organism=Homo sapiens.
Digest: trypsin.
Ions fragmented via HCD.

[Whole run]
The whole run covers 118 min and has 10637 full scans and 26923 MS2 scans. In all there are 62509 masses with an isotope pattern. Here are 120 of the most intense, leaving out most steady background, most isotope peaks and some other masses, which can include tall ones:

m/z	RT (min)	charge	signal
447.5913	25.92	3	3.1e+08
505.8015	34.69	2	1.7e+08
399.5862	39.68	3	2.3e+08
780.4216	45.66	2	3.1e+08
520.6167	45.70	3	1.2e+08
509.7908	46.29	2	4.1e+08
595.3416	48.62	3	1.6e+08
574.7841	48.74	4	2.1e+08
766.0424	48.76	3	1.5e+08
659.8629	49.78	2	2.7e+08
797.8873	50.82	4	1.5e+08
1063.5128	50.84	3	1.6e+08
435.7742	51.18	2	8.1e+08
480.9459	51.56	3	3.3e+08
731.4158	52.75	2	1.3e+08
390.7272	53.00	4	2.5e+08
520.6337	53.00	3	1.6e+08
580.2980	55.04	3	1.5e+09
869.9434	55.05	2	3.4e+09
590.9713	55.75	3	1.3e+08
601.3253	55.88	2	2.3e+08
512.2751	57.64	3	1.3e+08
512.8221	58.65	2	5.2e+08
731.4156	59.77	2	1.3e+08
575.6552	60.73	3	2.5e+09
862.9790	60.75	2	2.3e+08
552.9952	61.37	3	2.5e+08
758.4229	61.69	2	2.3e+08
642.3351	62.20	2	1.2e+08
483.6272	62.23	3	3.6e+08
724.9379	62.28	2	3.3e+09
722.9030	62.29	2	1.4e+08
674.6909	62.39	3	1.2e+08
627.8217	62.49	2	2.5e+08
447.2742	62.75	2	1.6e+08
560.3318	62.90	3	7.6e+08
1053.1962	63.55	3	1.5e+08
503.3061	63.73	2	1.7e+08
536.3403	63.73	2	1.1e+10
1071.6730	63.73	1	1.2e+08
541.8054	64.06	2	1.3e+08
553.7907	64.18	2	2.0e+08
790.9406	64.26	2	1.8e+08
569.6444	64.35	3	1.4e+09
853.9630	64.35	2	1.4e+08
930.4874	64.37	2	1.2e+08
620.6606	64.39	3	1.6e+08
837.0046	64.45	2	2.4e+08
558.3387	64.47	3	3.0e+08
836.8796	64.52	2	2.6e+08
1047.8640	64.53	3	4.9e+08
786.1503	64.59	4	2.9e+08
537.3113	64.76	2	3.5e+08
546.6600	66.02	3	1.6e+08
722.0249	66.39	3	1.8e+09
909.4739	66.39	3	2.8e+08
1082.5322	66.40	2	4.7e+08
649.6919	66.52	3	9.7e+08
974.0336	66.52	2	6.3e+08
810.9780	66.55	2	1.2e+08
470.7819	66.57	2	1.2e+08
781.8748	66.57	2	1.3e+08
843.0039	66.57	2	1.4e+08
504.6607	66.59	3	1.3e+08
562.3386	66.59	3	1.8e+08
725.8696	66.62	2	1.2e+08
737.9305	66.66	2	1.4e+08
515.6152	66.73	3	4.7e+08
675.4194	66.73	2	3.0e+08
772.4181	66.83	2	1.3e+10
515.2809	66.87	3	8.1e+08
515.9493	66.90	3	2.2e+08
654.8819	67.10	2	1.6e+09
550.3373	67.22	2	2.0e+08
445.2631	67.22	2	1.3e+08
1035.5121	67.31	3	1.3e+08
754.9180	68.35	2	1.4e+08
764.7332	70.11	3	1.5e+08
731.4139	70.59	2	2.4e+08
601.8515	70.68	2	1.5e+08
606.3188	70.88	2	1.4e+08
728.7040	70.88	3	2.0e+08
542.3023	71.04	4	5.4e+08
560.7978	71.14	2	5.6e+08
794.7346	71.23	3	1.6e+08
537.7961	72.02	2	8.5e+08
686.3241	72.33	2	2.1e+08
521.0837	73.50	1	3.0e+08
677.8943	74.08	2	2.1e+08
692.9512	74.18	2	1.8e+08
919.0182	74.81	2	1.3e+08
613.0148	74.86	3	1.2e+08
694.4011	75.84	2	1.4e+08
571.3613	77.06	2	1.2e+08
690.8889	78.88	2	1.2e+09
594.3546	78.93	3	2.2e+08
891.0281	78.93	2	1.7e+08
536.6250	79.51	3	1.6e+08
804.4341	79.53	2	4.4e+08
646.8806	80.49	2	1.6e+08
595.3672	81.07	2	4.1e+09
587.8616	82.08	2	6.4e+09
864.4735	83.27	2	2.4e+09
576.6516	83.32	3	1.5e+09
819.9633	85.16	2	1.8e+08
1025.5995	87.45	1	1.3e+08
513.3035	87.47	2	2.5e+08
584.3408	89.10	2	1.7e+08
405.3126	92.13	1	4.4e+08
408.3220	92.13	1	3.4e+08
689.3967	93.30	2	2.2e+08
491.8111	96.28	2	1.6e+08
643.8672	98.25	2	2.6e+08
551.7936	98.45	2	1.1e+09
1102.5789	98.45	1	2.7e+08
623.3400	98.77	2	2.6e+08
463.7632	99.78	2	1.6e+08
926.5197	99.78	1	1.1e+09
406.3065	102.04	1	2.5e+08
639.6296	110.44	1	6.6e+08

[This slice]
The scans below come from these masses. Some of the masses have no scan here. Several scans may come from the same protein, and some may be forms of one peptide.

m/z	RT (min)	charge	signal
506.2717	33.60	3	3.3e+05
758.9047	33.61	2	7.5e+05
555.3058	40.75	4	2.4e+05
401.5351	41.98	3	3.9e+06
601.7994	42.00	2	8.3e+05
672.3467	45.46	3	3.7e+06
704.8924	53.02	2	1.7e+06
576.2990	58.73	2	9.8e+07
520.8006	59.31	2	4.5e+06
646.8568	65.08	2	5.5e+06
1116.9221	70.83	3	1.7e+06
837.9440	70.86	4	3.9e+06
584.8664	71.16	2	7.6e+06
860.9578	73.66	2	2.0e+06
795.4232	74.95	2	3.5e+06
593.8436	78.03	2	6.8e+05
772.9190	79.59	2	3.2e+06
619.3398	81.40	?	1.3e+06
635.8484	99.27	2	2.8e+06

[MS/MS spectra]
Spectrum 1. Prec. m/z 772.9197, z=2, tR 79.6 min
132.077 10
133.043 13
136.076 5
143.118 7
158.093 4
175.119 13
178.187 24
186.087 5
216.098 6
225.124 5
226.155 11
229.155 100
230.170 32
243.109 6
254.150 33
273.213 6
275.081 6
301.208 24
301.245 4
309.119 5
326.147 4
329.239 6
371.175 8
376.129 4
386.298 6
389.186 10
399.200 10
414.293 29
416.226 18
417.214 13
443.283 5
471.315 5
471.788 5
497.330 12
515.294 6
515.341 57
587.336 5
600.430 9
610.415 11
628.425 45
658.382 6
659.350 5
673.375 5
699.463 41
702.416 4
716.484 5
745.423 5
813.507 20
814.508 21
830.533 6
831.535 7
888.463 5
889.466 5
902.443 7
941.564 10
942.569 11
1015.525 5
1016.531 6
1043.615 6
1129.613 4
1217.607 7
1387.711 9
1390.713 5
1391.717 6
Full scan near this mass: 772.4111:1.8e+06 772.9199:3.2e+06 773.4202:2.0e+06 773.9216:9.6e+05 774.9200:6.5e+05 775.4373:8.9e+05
Candidate: [TMT6plex]-AITIANQTNC[Carbamidomethyl]PL
Estimated confidence: 0.99
Source protein: Dihydropyrimidinase-related protein 2 (DPYSL2, Q16555)
Annotation:
133.043 → imm(C(cam))
158.093 → AN-28 internal
186.087 → AN internal
216.098 → TN internal
229.155 → y2
230.170 → cleaved tag
243.109 → NQ internal
273.213 → a1
275.081 → NC[Carbamidomethyl] internal
301.208 → b1
371.175 → y3-18
376.129 → TNC[Carbamidomethyl] internal
386.298 → a2
389.186 → y3
414.293 → b2
497.330 → b3-18
515.341 → b3
600.430 → a4
610.415 → b4-18
628.425 → b4
699.463 → b5
813.507 → b6
814.508 → b6 iso1
941.564 → b7
942.569 → b7 iso1

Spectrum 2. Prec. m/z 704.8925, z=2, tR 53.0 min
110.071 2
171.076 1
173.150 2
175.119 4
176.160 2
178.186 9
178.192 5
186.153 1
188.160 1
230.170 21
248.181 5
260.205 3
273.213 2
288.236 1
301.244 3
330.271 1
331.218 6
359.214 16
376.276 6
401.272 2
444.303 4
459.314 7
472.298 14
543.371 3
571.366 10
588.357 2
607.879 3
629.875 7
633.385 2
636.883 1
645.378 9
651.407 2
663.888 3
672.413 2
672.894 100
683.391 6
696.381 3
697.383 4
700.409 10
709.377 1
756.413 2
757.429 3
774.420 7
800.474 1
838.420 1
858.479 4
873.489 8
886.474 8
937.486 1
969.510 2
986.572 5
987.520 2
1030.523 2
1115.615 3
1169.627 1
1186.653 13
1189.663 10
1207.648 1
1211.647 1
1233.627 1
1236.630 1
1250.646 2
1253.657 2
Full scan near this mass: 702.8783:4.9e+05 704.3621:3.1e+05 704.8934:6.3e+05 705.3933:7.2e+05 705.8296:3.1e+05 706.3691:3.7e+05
Candidate: [TMT6plex]-ELVEGEM[Oxidation]K[TMT6plex]
Estimated confidence: 0.99
Source protein: Scaffold attachment factor B1 (SAFB, Q15424)
Annotation:
230.170 → cleaved tag
331.218 → a1
359.214 → b1
376.276 → y1
444.303 → a2
459.314 → y2-64
472.298 → b2
543.371 → a3
571.366 → b3
588.357 → y3-64
645.378 → y4-64
672.413 → a4
672.894 → precursor-64^2+
696.381 → precursor-17^2+
700.409 → b4
709.377 → y4
757.429 → b5
774.420 → y5-64
838.420 → y5
858.479 → a6
873.489 → y6-64
886.474 → b6
937.486 → y6
969.510 → b7-64
986.572 → y7-64

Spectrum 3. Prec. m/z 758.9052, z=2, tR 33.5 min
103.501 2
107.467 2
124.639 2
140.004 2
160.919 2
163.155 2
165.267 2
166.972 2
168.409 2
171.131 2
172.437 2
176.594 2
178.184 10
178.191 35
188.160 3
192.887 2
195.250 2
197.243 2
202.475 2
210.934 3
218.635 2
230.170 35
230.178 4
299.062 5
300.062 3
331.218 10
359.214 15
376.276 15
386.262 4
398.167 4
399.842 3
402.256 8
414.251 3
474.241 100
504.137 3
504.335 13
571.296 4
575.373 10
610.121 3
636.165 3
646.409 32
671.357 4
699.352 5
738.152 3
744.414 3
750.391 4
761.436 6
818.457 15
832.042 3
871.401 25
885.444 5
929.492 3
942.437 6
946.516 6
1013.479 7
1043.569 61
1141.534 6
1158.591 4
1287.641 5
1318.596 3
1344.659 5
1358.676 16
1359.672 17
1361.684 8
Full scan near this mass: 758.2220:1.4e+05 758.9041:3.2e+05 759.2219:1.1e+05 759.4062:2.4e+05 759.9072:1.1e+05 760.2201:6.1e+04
Candidate: [TMT6plex]-EDPQGDAAQK[TMT6plex]
Estimated confidence: 0.99
Source protein: Alpha-1-antitrypsin (SERPINA1, P01009)
Annotation:
230.170 → cleaved tag
331.218 → a1
359.214 → b1
376.276 → y1
398.167 → DPQG internal
474.241 → b2
504.335 → y2
571.296 → b3
575.373 → y3
646.409 → y4
671.357 → a4
699.352 → b4
744.414 → y5-17
750.391 → precursor-17^2+
761.436 → y5
818.457 → y6
871.401 → b6
929.492 → y7-17
942.437 → b7
946.516 → y7
1013.479 → b8
1043.569 → y8
1141.534 → b9
1158.591 → y9

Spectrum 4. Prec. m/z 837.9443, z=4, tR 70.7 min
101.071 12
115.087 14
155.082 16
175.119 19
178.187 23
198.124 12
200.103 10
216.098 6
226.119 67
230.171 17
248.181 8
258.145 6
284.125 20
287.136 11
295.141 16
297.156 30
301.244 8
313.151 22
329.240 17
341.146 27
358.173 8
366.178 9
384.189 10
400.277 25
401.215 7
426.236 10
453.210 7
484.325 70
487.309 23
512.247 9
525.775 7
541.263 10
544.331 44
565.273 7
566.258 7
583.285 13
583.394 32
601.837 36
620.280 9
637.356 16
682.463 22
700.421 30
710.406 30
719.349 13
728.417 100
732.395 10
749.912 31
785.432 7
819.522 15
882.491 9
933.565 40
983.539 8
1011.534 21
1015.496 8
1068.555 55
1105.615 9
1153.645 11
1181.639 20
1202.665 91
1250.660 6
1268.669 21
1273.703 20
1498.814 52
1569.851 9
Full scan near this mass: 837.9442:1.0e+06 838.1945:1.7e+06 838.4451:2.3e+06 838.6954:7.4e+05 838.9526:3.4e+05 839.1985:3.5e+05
Candidate: [TMT6plex]-VASGPSPGEGISPQSAQAPQAPGDNHVVPVLR
Estimated confidence: 0.99
Source protein: Major vault protein (MVP, Q14764)
Annotation:
101.071 → imm(Q)
155.082 → GP internal
175.119 → y1
198.124 → PQ-28 internal
200.103 → AQ internal
216.098 → QS internal
226.119 → PQ internal
230.171 → cleaved tag
258.145 → GIS internal
284.125 → PGE internal
287.136 → QSA internal
295.141 → SPQ-18 internal
297.156 → QAP internal
301.244 → a1
313.151 → SPQ internal
329.240 → b1
341.146 → PGEG internal
358.173 → SAQA internal
384.189 → PQSA internal
400.277 → b2
426.236 → ISPQ internal
484.325 → y4
487.309 → b3
512.247 → PQSAQ internal
541.263 → PGEGIS internal
544.331 → b4
566.258 → PQAPGD internal
583.285 → PQSAQA internal
583.394 → y5
601.837 → y11^2+
620.280 → PGDNHV internal
637.356 → y12^2+
682.463 → y6
700.421 → a6
710.406 → b6-18
728.417 → b6
749.912 → y14^2+
785.432 → y15^2+
819.522 → y7
882.491 → b8
933.565 → y8
983.539 → a9
1011.534 → b9
1068.555 → b10
1105.615 → y10
1153.645 → a11
1181.639 → b11
1202.665 → y11
1250.660 → b12-18
1268.669 → b12
1273.703 → y12
1498.814 → y14
1569.851 → y15

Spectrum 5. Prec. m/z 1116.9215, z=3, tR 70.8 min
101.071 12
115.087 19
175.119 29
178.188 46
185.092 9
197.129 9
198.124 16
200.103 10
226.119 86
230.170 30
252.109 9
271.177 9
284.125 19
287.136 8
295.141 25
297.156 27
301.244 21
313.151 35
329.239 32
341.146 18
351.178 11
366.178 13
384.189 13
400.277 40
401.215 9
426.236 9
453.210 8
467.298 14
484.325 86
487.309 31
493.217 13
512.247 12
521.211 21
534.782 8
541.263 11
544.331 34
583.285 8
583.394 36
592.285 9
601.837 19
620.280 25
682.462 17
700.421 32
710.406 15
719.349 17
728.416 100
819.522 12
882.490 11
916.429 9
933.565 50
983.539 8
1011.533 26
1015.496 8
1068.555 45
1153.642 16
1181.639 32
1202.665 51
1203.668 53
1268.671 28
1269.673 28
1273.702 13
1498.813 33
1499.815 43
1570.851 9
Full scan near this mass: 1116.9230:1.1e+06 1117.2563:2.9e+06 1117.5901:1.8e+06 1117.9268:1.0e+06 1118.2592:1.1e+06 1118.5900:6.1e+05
Same neutral mass as scan 4, in a different charge state and at about the same time. The peaks in common include scan 4's y5, y6, y7, y8, y11, y11^2+, y12 and y14.
Candidate: [TMT6plex]-VASGPSPGEGISPQSAQAPQAPGDNHVVPVLR
Estimated confidence: 0.99
Source protein: Major vault protein (MVP, Q14764)
Annotation:
101.071 → imm(Q)
175.119 → y1
185.092 → PS internal
197.129 → VP internal
198.124 → PQ-28 internal
200.103 → AQ internal
226.119 → PQ internal
230.170 → cleaved tag
252.109 → NH internal
271.177 → y2-17
284.125 → PGE internal
287.136 → QSA internal
295.141 → SPQ-18 internal
297.156 → QAP internal
301.244 → a1
313.151 → SPQ internal
329.239 → b1
341.146 → PGEG internal
351.178 → NHV internal
384.189 → PQSA internal
400.277 → b2
426.236 → ISPQ internal
467.298 → y4-17
484.325 → y4
487.309 → b3
512.247 → PQSAQ internal
521.211 → PGDNH internal
541.263 → PGEGIS internal
544.331 → b4
583.285 → PQSAQA internal
583.394 → y5
601.837 → y11^2+
620.280 → PGDNHV internal
682.462 → y6
700.421 → a6
710.406 → b6-18
728.416 → b6
819.522 → y7
882.490 → b8
933.565 → y8
983.539 → a9
1011.533 → b9
1068.555 → b10
1153.642 → a11
1181.639 → b11
1202.665 → y11
1203.668 → y11 iso1
1268.671 → b12
1269.673 → b12 iso1
1273.702 → y12
1498.813 → y14
1499.815 → y14 iso1

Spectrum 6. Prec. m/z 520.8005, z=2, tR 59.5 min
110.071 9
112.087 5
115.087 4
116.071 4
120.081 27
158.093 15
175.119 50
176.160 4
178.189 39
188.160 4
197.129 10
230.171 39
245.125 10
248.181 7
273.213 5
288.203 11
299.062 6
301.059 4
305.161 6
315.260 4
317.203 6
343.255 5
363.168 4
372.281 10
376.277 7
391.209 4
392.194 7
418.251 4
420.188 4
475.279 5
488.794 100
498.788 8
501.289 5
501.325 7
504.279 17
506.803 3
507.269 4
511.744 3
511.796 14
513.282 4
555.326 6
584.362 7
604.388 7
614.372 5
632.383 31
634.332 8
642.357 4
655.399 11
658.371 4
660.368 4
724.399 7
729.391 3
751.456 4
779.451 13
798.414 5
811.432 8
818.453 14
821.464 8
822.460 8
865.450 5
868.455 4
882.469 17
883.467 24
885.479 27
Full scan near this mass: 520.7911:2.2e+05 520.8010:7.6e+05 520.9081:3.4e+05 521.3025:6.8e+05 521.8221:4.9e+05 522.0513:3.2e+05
Candidate: [TMT6plex]-STTLFSR
Estimated confidence: 0.95
Source protein: ATP-citrate synthase (ACLY, P53396)
Annotation:
112.087 → imm(R-17)
120.081 → imm(F)
158.093 → y1-17
175.119 → y1
230.171 → cleaved tag
245.125 → y2-17
317.203 → b1
391.209 → y3-18
392.194 → y3-17
418.251 → b2
501.289 → b3-18
511.796 → precursor-18^2+
604.388 → a4
614.372 → b4-18
632.383 → b4
724.399 → y6
751.456 → a5
779.451 → b5

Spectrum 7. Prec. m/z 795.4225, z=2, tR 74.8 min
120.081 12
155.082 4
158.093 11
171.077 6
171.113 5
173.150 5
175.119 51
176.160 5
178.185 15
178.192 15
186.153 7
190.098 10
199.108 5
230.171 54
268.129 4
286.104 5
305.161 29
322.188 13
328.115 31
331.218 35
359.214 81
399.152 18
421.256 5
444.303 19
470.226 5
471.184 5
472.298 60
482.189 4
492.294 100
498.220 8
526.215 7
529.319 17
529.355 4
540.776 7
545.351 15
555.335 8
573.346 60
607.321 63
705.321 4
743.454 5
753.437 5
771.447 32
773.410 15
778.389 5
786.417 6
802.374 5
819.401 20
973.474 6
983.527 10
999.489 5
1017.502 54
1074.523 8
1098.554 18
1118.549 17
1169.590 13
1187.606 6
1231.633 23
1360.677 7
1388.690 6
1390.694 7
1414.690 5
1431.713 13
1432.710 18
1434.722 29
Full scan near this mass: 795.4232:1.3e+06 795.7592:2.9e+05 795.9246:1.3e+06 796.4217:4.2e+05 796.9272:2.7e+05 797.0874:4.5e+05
Candidate: [TMT6plex]-ELTPTPDDAVFR
Estimated confidence: 0.99
Source protein: Probable carboxypeptidase X1 (CPXM1, Q96SM3)
Annotation:
120.081 → imm(F)
158.093 → y1-17
171.113 → AV internal
175.119 → y1
199.108 → TP internal
230.171 → cleaved tag
305.161 → y2-17
322.188 → y2
328.115 → PDD internal
331.218 → a1
359.214 → b1
399.152 → PDDA internal
421.256 → y3
444.303 → a2
472.298 → b2
492.294 → y4
498.220 → PDDAV internal
526.215 → PTPDD internal
545.351 → a3
555.335 → b3-18
573.346 → b3
607.321 → y5
705.321 → y6-17
743.454 → a5
753.437 → b5-18
771.447 → b5
786.417 → precursor-18^2+
802.374 → y7-17
819.401 → y7
983.527 → b7
999.489 → y9-18
1017.502 → y9
1098.554 → b8
1118.549 → y10
1169.590 → b9
1231.633 → y11

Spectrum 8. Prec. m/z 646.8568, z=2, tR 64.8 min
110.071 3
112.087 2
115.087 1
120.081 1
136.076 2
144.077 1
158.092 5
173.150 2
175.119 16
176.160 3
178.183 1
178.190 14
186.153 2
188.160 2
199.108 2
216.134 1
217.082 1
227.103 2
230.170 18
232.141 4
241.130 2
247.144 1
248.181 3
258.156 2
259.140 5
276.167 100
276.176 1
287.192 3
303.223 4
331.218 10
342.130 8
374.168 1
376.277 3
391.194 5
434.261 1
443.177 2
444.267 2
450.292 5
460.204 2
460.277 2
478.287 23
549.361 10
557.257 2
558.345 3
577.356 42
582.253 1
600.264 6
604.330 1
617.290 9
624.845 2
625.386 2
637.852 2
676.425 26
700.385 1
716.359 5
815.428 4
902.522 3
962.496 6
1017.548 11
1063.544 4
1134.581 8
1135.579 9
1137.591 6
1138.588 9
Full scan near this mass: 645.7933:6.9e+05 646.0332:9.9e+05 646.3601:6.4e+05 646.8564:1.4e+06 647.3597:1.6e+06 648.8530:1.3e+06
Candidate: [TMT6plex]-TFVVPEDTR
Estimated confidence: 0.99
Source protein: Cadherin-5 (CDH5, P33151)
Annotation:
112.087 → imm(R-17)
120.081 → imm(F)
158.092 → y1-17
175.119 → y1
199.108 → PE-28 internal
217.082 → DT internal
227.103 → PE internal
230.170 → cleaved tag
247.144 → FV internal
258.156 → y2-18
259.140 → y2-17
276.167 → y2
303.223 → a1
331.218 → b1
342.130 → PED internal
374.168 → y3-17
391.194 → y3
443.177 → PEDT internal
450.292 → a2
460.277 → b2-18
478.287 → b2
549.361 → a3
577.356 → b3
600.264 → y5-17
617.290 → y5
637.852 → precursor-18^2+
676.425 → b4
716.359 → y6
815.428 → y7
902.522 → b6
962.496 → y8
1017.548 → b7

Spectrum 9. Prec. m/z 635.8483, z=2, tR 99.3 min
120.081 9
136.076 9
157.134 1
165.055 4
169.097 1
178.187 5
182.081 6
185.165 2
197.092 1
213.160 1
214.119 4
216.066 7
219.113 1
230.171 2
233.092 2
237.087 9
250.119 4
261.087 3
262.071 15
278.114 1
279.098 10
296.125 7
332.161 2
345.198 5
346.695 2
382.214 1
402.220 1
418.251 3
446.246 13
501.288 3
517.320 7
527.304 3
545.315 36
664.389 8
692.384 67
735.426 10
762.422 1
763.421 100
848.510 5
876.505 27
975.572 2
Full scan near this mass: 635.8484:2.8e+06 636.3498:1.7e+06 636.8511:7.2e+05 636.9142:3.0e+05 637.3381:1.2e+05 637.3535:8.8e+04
Candidate: [TMT6plex]-DTVFALVNY
Estimated confidence: 0.99
Source protein: Alpha-1-antitrypsin (SERPINA1, P01009)
Annotation:
120.081 → imm(F)
136.076 → imm(Y)
182.081 → y1
185.165 → LV-28 internal
213.160 → LV internal
214.119 → VN internal
219.113 → FA internal
230.171 → cleaved tag
278.114 → y2-18
279.098 → y2-17
296.125 → y2
345.198 → b1
418.251 → a2
446.246 → b2
517.320 → a3
527.304 → b3-18
545.315 → b3
664.389 → a4
692.384 → b4
735.426 → a5
763.421 → b5
848.510 → a6
876.505 → b6
975.572 → b7

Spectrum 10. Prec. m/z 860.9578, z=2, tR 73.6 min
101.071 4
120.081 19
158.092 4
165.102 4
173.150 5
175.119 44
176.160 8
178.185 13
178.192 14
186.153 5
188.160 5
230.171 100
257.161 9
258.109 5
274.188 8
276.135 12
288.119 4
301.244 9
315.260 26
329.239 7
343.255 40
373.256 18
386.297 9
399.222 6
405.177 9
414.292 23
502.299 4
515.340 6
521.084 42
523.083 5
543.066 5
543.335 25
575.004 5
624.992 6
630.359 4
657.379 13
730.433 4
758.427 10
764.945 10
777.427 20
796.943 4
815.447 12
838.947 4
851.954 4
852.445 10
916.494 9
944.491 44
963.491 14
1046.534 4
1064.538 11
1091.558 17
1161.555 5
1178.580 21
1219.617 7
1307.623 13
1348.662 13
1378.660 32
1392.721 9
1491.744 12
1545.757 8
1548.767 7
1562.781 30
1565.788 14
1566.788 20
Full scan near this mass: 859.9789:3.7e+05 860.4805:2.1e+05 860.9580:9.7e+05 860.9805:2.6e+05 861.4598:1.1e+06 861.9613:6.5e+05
Candidate: [TMT6plex]-LAENTGEFQEVVR
Estimated confidence: 0.99
Source protein: Protein mono-ADP-ribosyltransferase PARP10 (PARP10, Q53GL7)
Annotation:
101.071 → imm(Q)
120.081 → imm(F)
158.092 → y1-17
175.119 → y1
230.171 → cleaved tag
257.161 → y2-17
258.109 → QE internal
274.188 → y2
276.135 → FQ internal
288.119 → TGE internal
315.260 → a1
343.255 → b1
373.256 → y3
386.297 → a2
405.177 → EFQ internal
414.292 → b2
502.299 → y4
515.340 → a3
543.335 → b3
630.359 → y5
657.379 → b4
730.433 → a5
758.427 → b5
777.427 → y6
815.447 → b6
851.954 → precursor-18^2+
852.445 → precursor-17^2+
916.494 → a7
944.491 → b7
963.491 → y8
1046.534 → y9-18
1064.538 → y9
1091.558 → b8
1161.555 → y10-17
1178.580 → y10
1219.617 → b9
1307.623 → y11
1348.662 → b10
1378.660 → y12

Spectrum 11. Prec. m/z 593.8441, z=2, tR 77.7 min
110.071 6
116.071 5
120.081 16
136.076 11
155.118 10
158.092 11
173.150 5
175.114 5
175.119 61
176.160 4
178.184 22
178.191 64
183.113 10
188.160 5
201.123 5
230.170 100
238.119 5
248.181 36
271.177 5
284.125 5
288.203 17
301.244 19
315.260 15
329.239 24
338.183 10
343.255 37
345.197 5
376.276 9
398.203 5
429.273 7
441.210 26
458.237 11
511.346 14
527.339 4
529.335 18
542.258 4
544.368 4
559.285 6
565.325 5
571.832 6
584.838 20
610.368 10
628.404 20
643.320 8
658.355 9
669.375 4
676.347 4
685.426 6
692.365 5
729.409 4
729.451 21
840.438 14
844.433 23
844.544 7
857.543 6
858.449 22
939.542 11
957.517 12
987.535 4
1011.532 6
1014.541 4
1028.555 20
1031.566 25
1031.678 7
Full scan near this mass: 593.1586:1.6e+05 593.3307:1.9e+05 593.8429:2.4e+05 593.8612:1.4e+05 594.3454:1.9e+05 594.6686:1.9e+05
Candidate: [TMT6plex]-LWVTPGER
Estimated confidence: 0.98
Source protein: Uncharacterized protein KIAA2013 (KIAA2013, Q8IYS2)
Annotation:
158.092 → y1-17
175.119 → y1
230.170 → cleaved tag
284.125 → PGE internal
315.260 → a1
343.255 → b1
441.210 → y4-17
458.237 → y4
529.335 → b2
542.258 → y5-17
559.285 → y5
584.838 → precursor-18^2+
628.404 → b3
658.355 → y6
729.451 → b4
844.433 → y7

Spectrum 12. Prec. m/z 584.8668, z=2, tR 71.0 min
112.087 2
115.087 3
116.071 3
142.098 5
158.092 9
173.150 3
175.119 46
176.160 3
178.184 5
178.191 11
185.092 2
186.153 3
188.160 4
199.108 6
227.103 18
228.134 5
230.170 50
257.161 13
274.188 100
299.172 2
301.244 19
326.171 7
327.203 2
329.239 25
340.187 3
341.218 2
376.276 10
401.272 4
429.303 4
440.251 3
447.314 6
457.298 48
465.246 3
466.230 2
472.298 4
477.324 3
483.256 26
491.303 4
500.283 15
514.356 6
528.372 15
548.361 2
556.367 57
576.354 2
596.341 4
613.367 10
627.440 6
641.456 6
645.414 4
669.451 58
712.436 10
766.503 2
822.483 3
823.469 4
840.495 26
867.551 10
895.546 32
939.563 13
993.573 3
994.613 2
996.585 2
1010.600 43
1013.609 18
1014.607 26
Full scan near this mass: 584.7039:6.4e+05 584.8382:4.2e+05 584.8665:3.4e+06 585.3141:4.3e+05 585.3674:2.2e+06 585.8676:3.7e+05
Candidate: [TMT6plex]-VQVLPEVR
Estimated confidence: 0.99
Source protein: Nectin-2 (NECTIN2, Q92692)
Annotation:
112.087 → imm(R-17)
158.092 → y1-17
175.119 → y1
199.108 → PE-28 internal
227.103 → PE internal
228.134 → QV internal
230.170 → cleaved tag
257.161 → y2-17
274.188 → y2
301.244 → a1
326.171 → PEV internal
329.239 → b1
340.187 → LPE internal
341.218 → QVL internal
429.303 → a2
457.298 → b2
483.256 → y4-17
500.283 → y4
528.372 → a3
556.367 → b3
576.354 → precursor-17^2+
596.341 → y5-17
613.367 → y5
641.456 → a4
669.451 → b4
712.436 → y6
766.503 → b5
822.483 → y7-18
823.469 → y7-17
840.495 → y7
867.551 → a6
895.546 → b6
994.613 → b7

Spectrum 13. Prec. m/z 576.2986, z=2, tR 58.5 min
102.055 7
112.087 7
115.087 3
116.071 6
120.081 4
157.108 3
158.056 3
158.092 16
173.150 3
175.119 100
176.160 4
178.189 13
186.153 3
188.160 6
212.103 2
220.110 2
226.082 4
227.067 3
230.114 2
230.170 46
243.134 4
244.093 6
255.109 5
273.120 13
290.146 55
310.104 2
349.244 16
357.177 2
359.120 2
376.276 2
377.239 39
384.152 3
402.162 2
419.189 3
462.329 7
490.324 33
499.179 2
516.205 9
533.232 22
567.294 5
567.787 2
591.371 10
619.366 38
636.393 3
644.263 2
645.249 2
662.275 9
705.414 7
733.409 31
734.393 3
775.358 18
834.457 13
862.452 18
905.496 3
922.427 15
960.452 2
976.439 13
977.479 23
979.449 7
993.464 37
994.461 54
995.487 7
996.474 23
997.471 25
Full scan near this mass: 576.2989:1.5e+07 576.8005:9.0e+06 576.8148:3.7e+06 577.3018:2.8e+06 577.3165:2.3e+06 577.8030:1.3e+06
Candidate: [TMT6plex]-FLENEDR
Estimated confidence: 0.99
Source protein: Alpha-1-antitrypsin (SERPINA1, P01009)
Annotation:
102.055 → imm(E)
112.087 → imm(R-17)
120.081 → imm(F)
157.108 → y1-18
158.092 → y1-17
175.119 → y1
226.082 → EN-18 internal
230.170 → cleaved tag
243.134 → LE internal
244.093 → EN internal
273.120 → y2-17
290.146 → y2
349.244 → a1
357.177 → LEN internal
359.120 → NED internal
377.239 → b1
402.162 → y3-17
419.189 → y3
462.329 → a2
490.324 → b2
516.205 → y4-17
533.232 → y4
567.294 → precursor-18^2+
567.787 → precursor-17^2+
591.371 → a3
619.366 → b3
644.263 → y5-18
645.249 → y5-17
662.275 → y5
705.414 → a4
733.409 → b4
775.358 → y6
834.457 → a5
862.452 → b5
960.452 → b6-17
977.479 → b6

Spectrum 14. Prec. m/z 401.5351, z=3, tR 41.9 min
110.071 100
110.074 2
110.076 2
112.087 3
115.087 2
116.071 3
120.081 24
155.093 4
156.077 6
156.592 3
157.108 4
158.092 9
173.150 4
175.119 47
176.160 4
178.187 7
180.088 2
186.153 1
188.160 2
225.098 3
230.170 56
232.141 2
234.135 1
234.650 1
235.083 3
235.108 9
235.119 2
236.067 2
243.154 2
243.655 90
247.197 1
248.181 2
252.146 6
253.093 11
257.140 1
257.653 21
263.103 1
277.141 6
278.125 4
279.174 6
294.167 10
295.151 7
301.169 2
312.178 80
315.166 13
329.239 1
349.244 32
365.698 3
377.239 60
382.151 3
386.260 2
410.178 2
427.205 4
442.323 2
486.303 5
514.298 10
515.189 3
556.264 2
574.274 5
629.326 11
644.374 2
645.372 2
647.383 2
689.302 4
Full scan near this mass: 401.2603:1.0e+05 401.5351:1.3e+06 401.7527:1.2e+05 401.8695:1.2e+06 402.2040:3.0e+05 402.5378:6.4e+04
Candidate: [TMT6plex]-FHDFDHR
Estimated confidence: 0.99
Source protein: Scaffold attachment factor B1 (SAFB, Q15424) (or a close relative)
Annotation:
110.071 → imm(H)
112.087 → imm(R-17)
120.081 → imm(F)
156.592 → y2^2+
157.108 → y1-18
158.092 → y1-17
175.119 → y1
225.098 → HD-28 internal
230.170 → cleaved tag
235.108 → DF-28 internal
253.093 → HD internal
257.653 → b2^2+
263.103 → DF internal
294.167 → y2-18
295.151 → y2-17
312.178 → y2
315.166 → b3^2+
349.244 → a1
377.239 → b1
410.178 → y3-17
427.205 → y3
486.303 → a2
514.298 → b2
515.189 → HDFD internal
556.264 → y4-18
574.274 → y4
629.326 → b3
689.302 → y5

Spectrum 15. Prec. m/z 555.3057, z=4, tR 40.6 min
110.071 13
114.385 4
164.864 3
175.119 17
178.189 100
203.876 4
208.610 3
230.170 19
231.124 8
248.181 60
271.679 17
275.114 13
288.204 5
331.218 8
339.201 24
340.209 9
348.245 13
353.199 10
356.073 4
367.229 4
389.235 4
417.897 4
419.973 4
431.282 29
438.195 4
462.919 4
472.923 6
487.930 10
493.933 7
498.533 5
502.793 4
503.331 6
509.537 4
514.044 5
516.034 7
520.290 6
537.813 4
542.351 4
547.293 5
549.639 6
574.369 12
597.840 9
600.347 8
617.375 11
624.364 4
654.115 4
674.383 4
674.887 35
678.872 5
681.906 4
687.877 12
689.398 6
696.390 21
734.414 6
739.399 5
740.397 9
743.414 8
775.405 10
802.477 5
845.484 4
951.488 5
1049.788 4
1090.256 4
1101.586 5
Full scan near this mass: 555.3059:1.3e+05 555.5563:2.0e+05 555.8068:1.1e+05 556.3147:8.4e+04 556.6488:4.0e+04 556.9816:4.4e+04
Candidate: unknown

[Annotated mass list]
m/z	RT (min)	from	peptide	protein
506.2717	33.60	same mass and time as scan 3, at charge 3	[TMT6plex]-EDPQGDAAQK[TMT6plex]	SERPINA1
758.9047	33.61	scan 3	[TMT6plex]-EDPQGDAAQK[TMT6plex]	SERPINA1
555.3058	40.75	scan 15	no label	-
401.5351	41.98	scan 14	[TMT6plex]-FHDFDHR	SAFB (or a close relative)
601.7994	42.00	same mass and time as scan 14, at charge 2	[TMT6plex]-FHDFDHR	SAFB (or a close relative)
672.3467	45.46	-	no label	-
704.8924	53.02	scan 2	[TMT6plex]-ELVEGEM[Oxidation]K[TMT6plex]	SAFB
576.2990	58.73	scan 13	[TMT6plex]-FLENEDR	SERPINA1
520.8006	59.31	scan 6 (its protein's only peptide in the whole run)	[TMT6plex]-STTLFSR	ACLY (rests on one peptide)
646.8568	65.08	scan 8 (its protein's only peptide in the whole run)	[TMT6plex]-TFVVPEDTR	CDH5 (rests on one peptide)
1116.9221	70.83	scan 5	[TMT6plex]-VASGPSPGEGISPQSAQAPQAPGDNHVVPVLR	MVP
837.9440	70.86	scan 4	[TMT6plex]-VASGPSPGEGISPQSAQAPQAPGDNHVVPVLR	MVP
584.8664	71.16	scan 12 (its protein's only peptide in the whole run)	[TMT6plex]-VQVLPEVR	NECTIN2 (rests on one peptide)
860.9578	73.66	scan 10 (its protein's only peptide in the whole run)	[TMT6plex]-LAENTGEFQEVVR	PARP10 (rests on one peptide)
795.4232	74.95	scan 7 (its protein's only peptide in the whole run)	[TMT6plex]-ELTPTPDDAVFR	CPXM1 (rests on one peptide)
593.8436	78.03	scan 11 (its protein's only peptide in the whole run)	[TMT6plex]-LWVTPGER	KIAA2013 (rests on one peptide)
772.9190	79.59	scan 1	[TMT6plex]-AITIANQTNC[Carbamidomethyl]PL	DPYSL2
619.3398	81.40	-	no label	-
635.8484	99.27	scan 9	[TMT6plex]-DTVFALVNY	SERPINA1

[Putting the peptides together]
- Scans 2 and 14: 2 peptides of Scaffold attachment factor B1 (SAFB, Q15424). These scans cover residues 165-172 and 746-752 of its 915 residues. 1 of the peptides could also come from a close relative.
- Scans 3, 9 and 13: 3 peptides of Alpha-1-antitrypsin (SERPINA1, P01009). These scans cover residues 25-34, 203-211 and 299-305 of its 418 residues.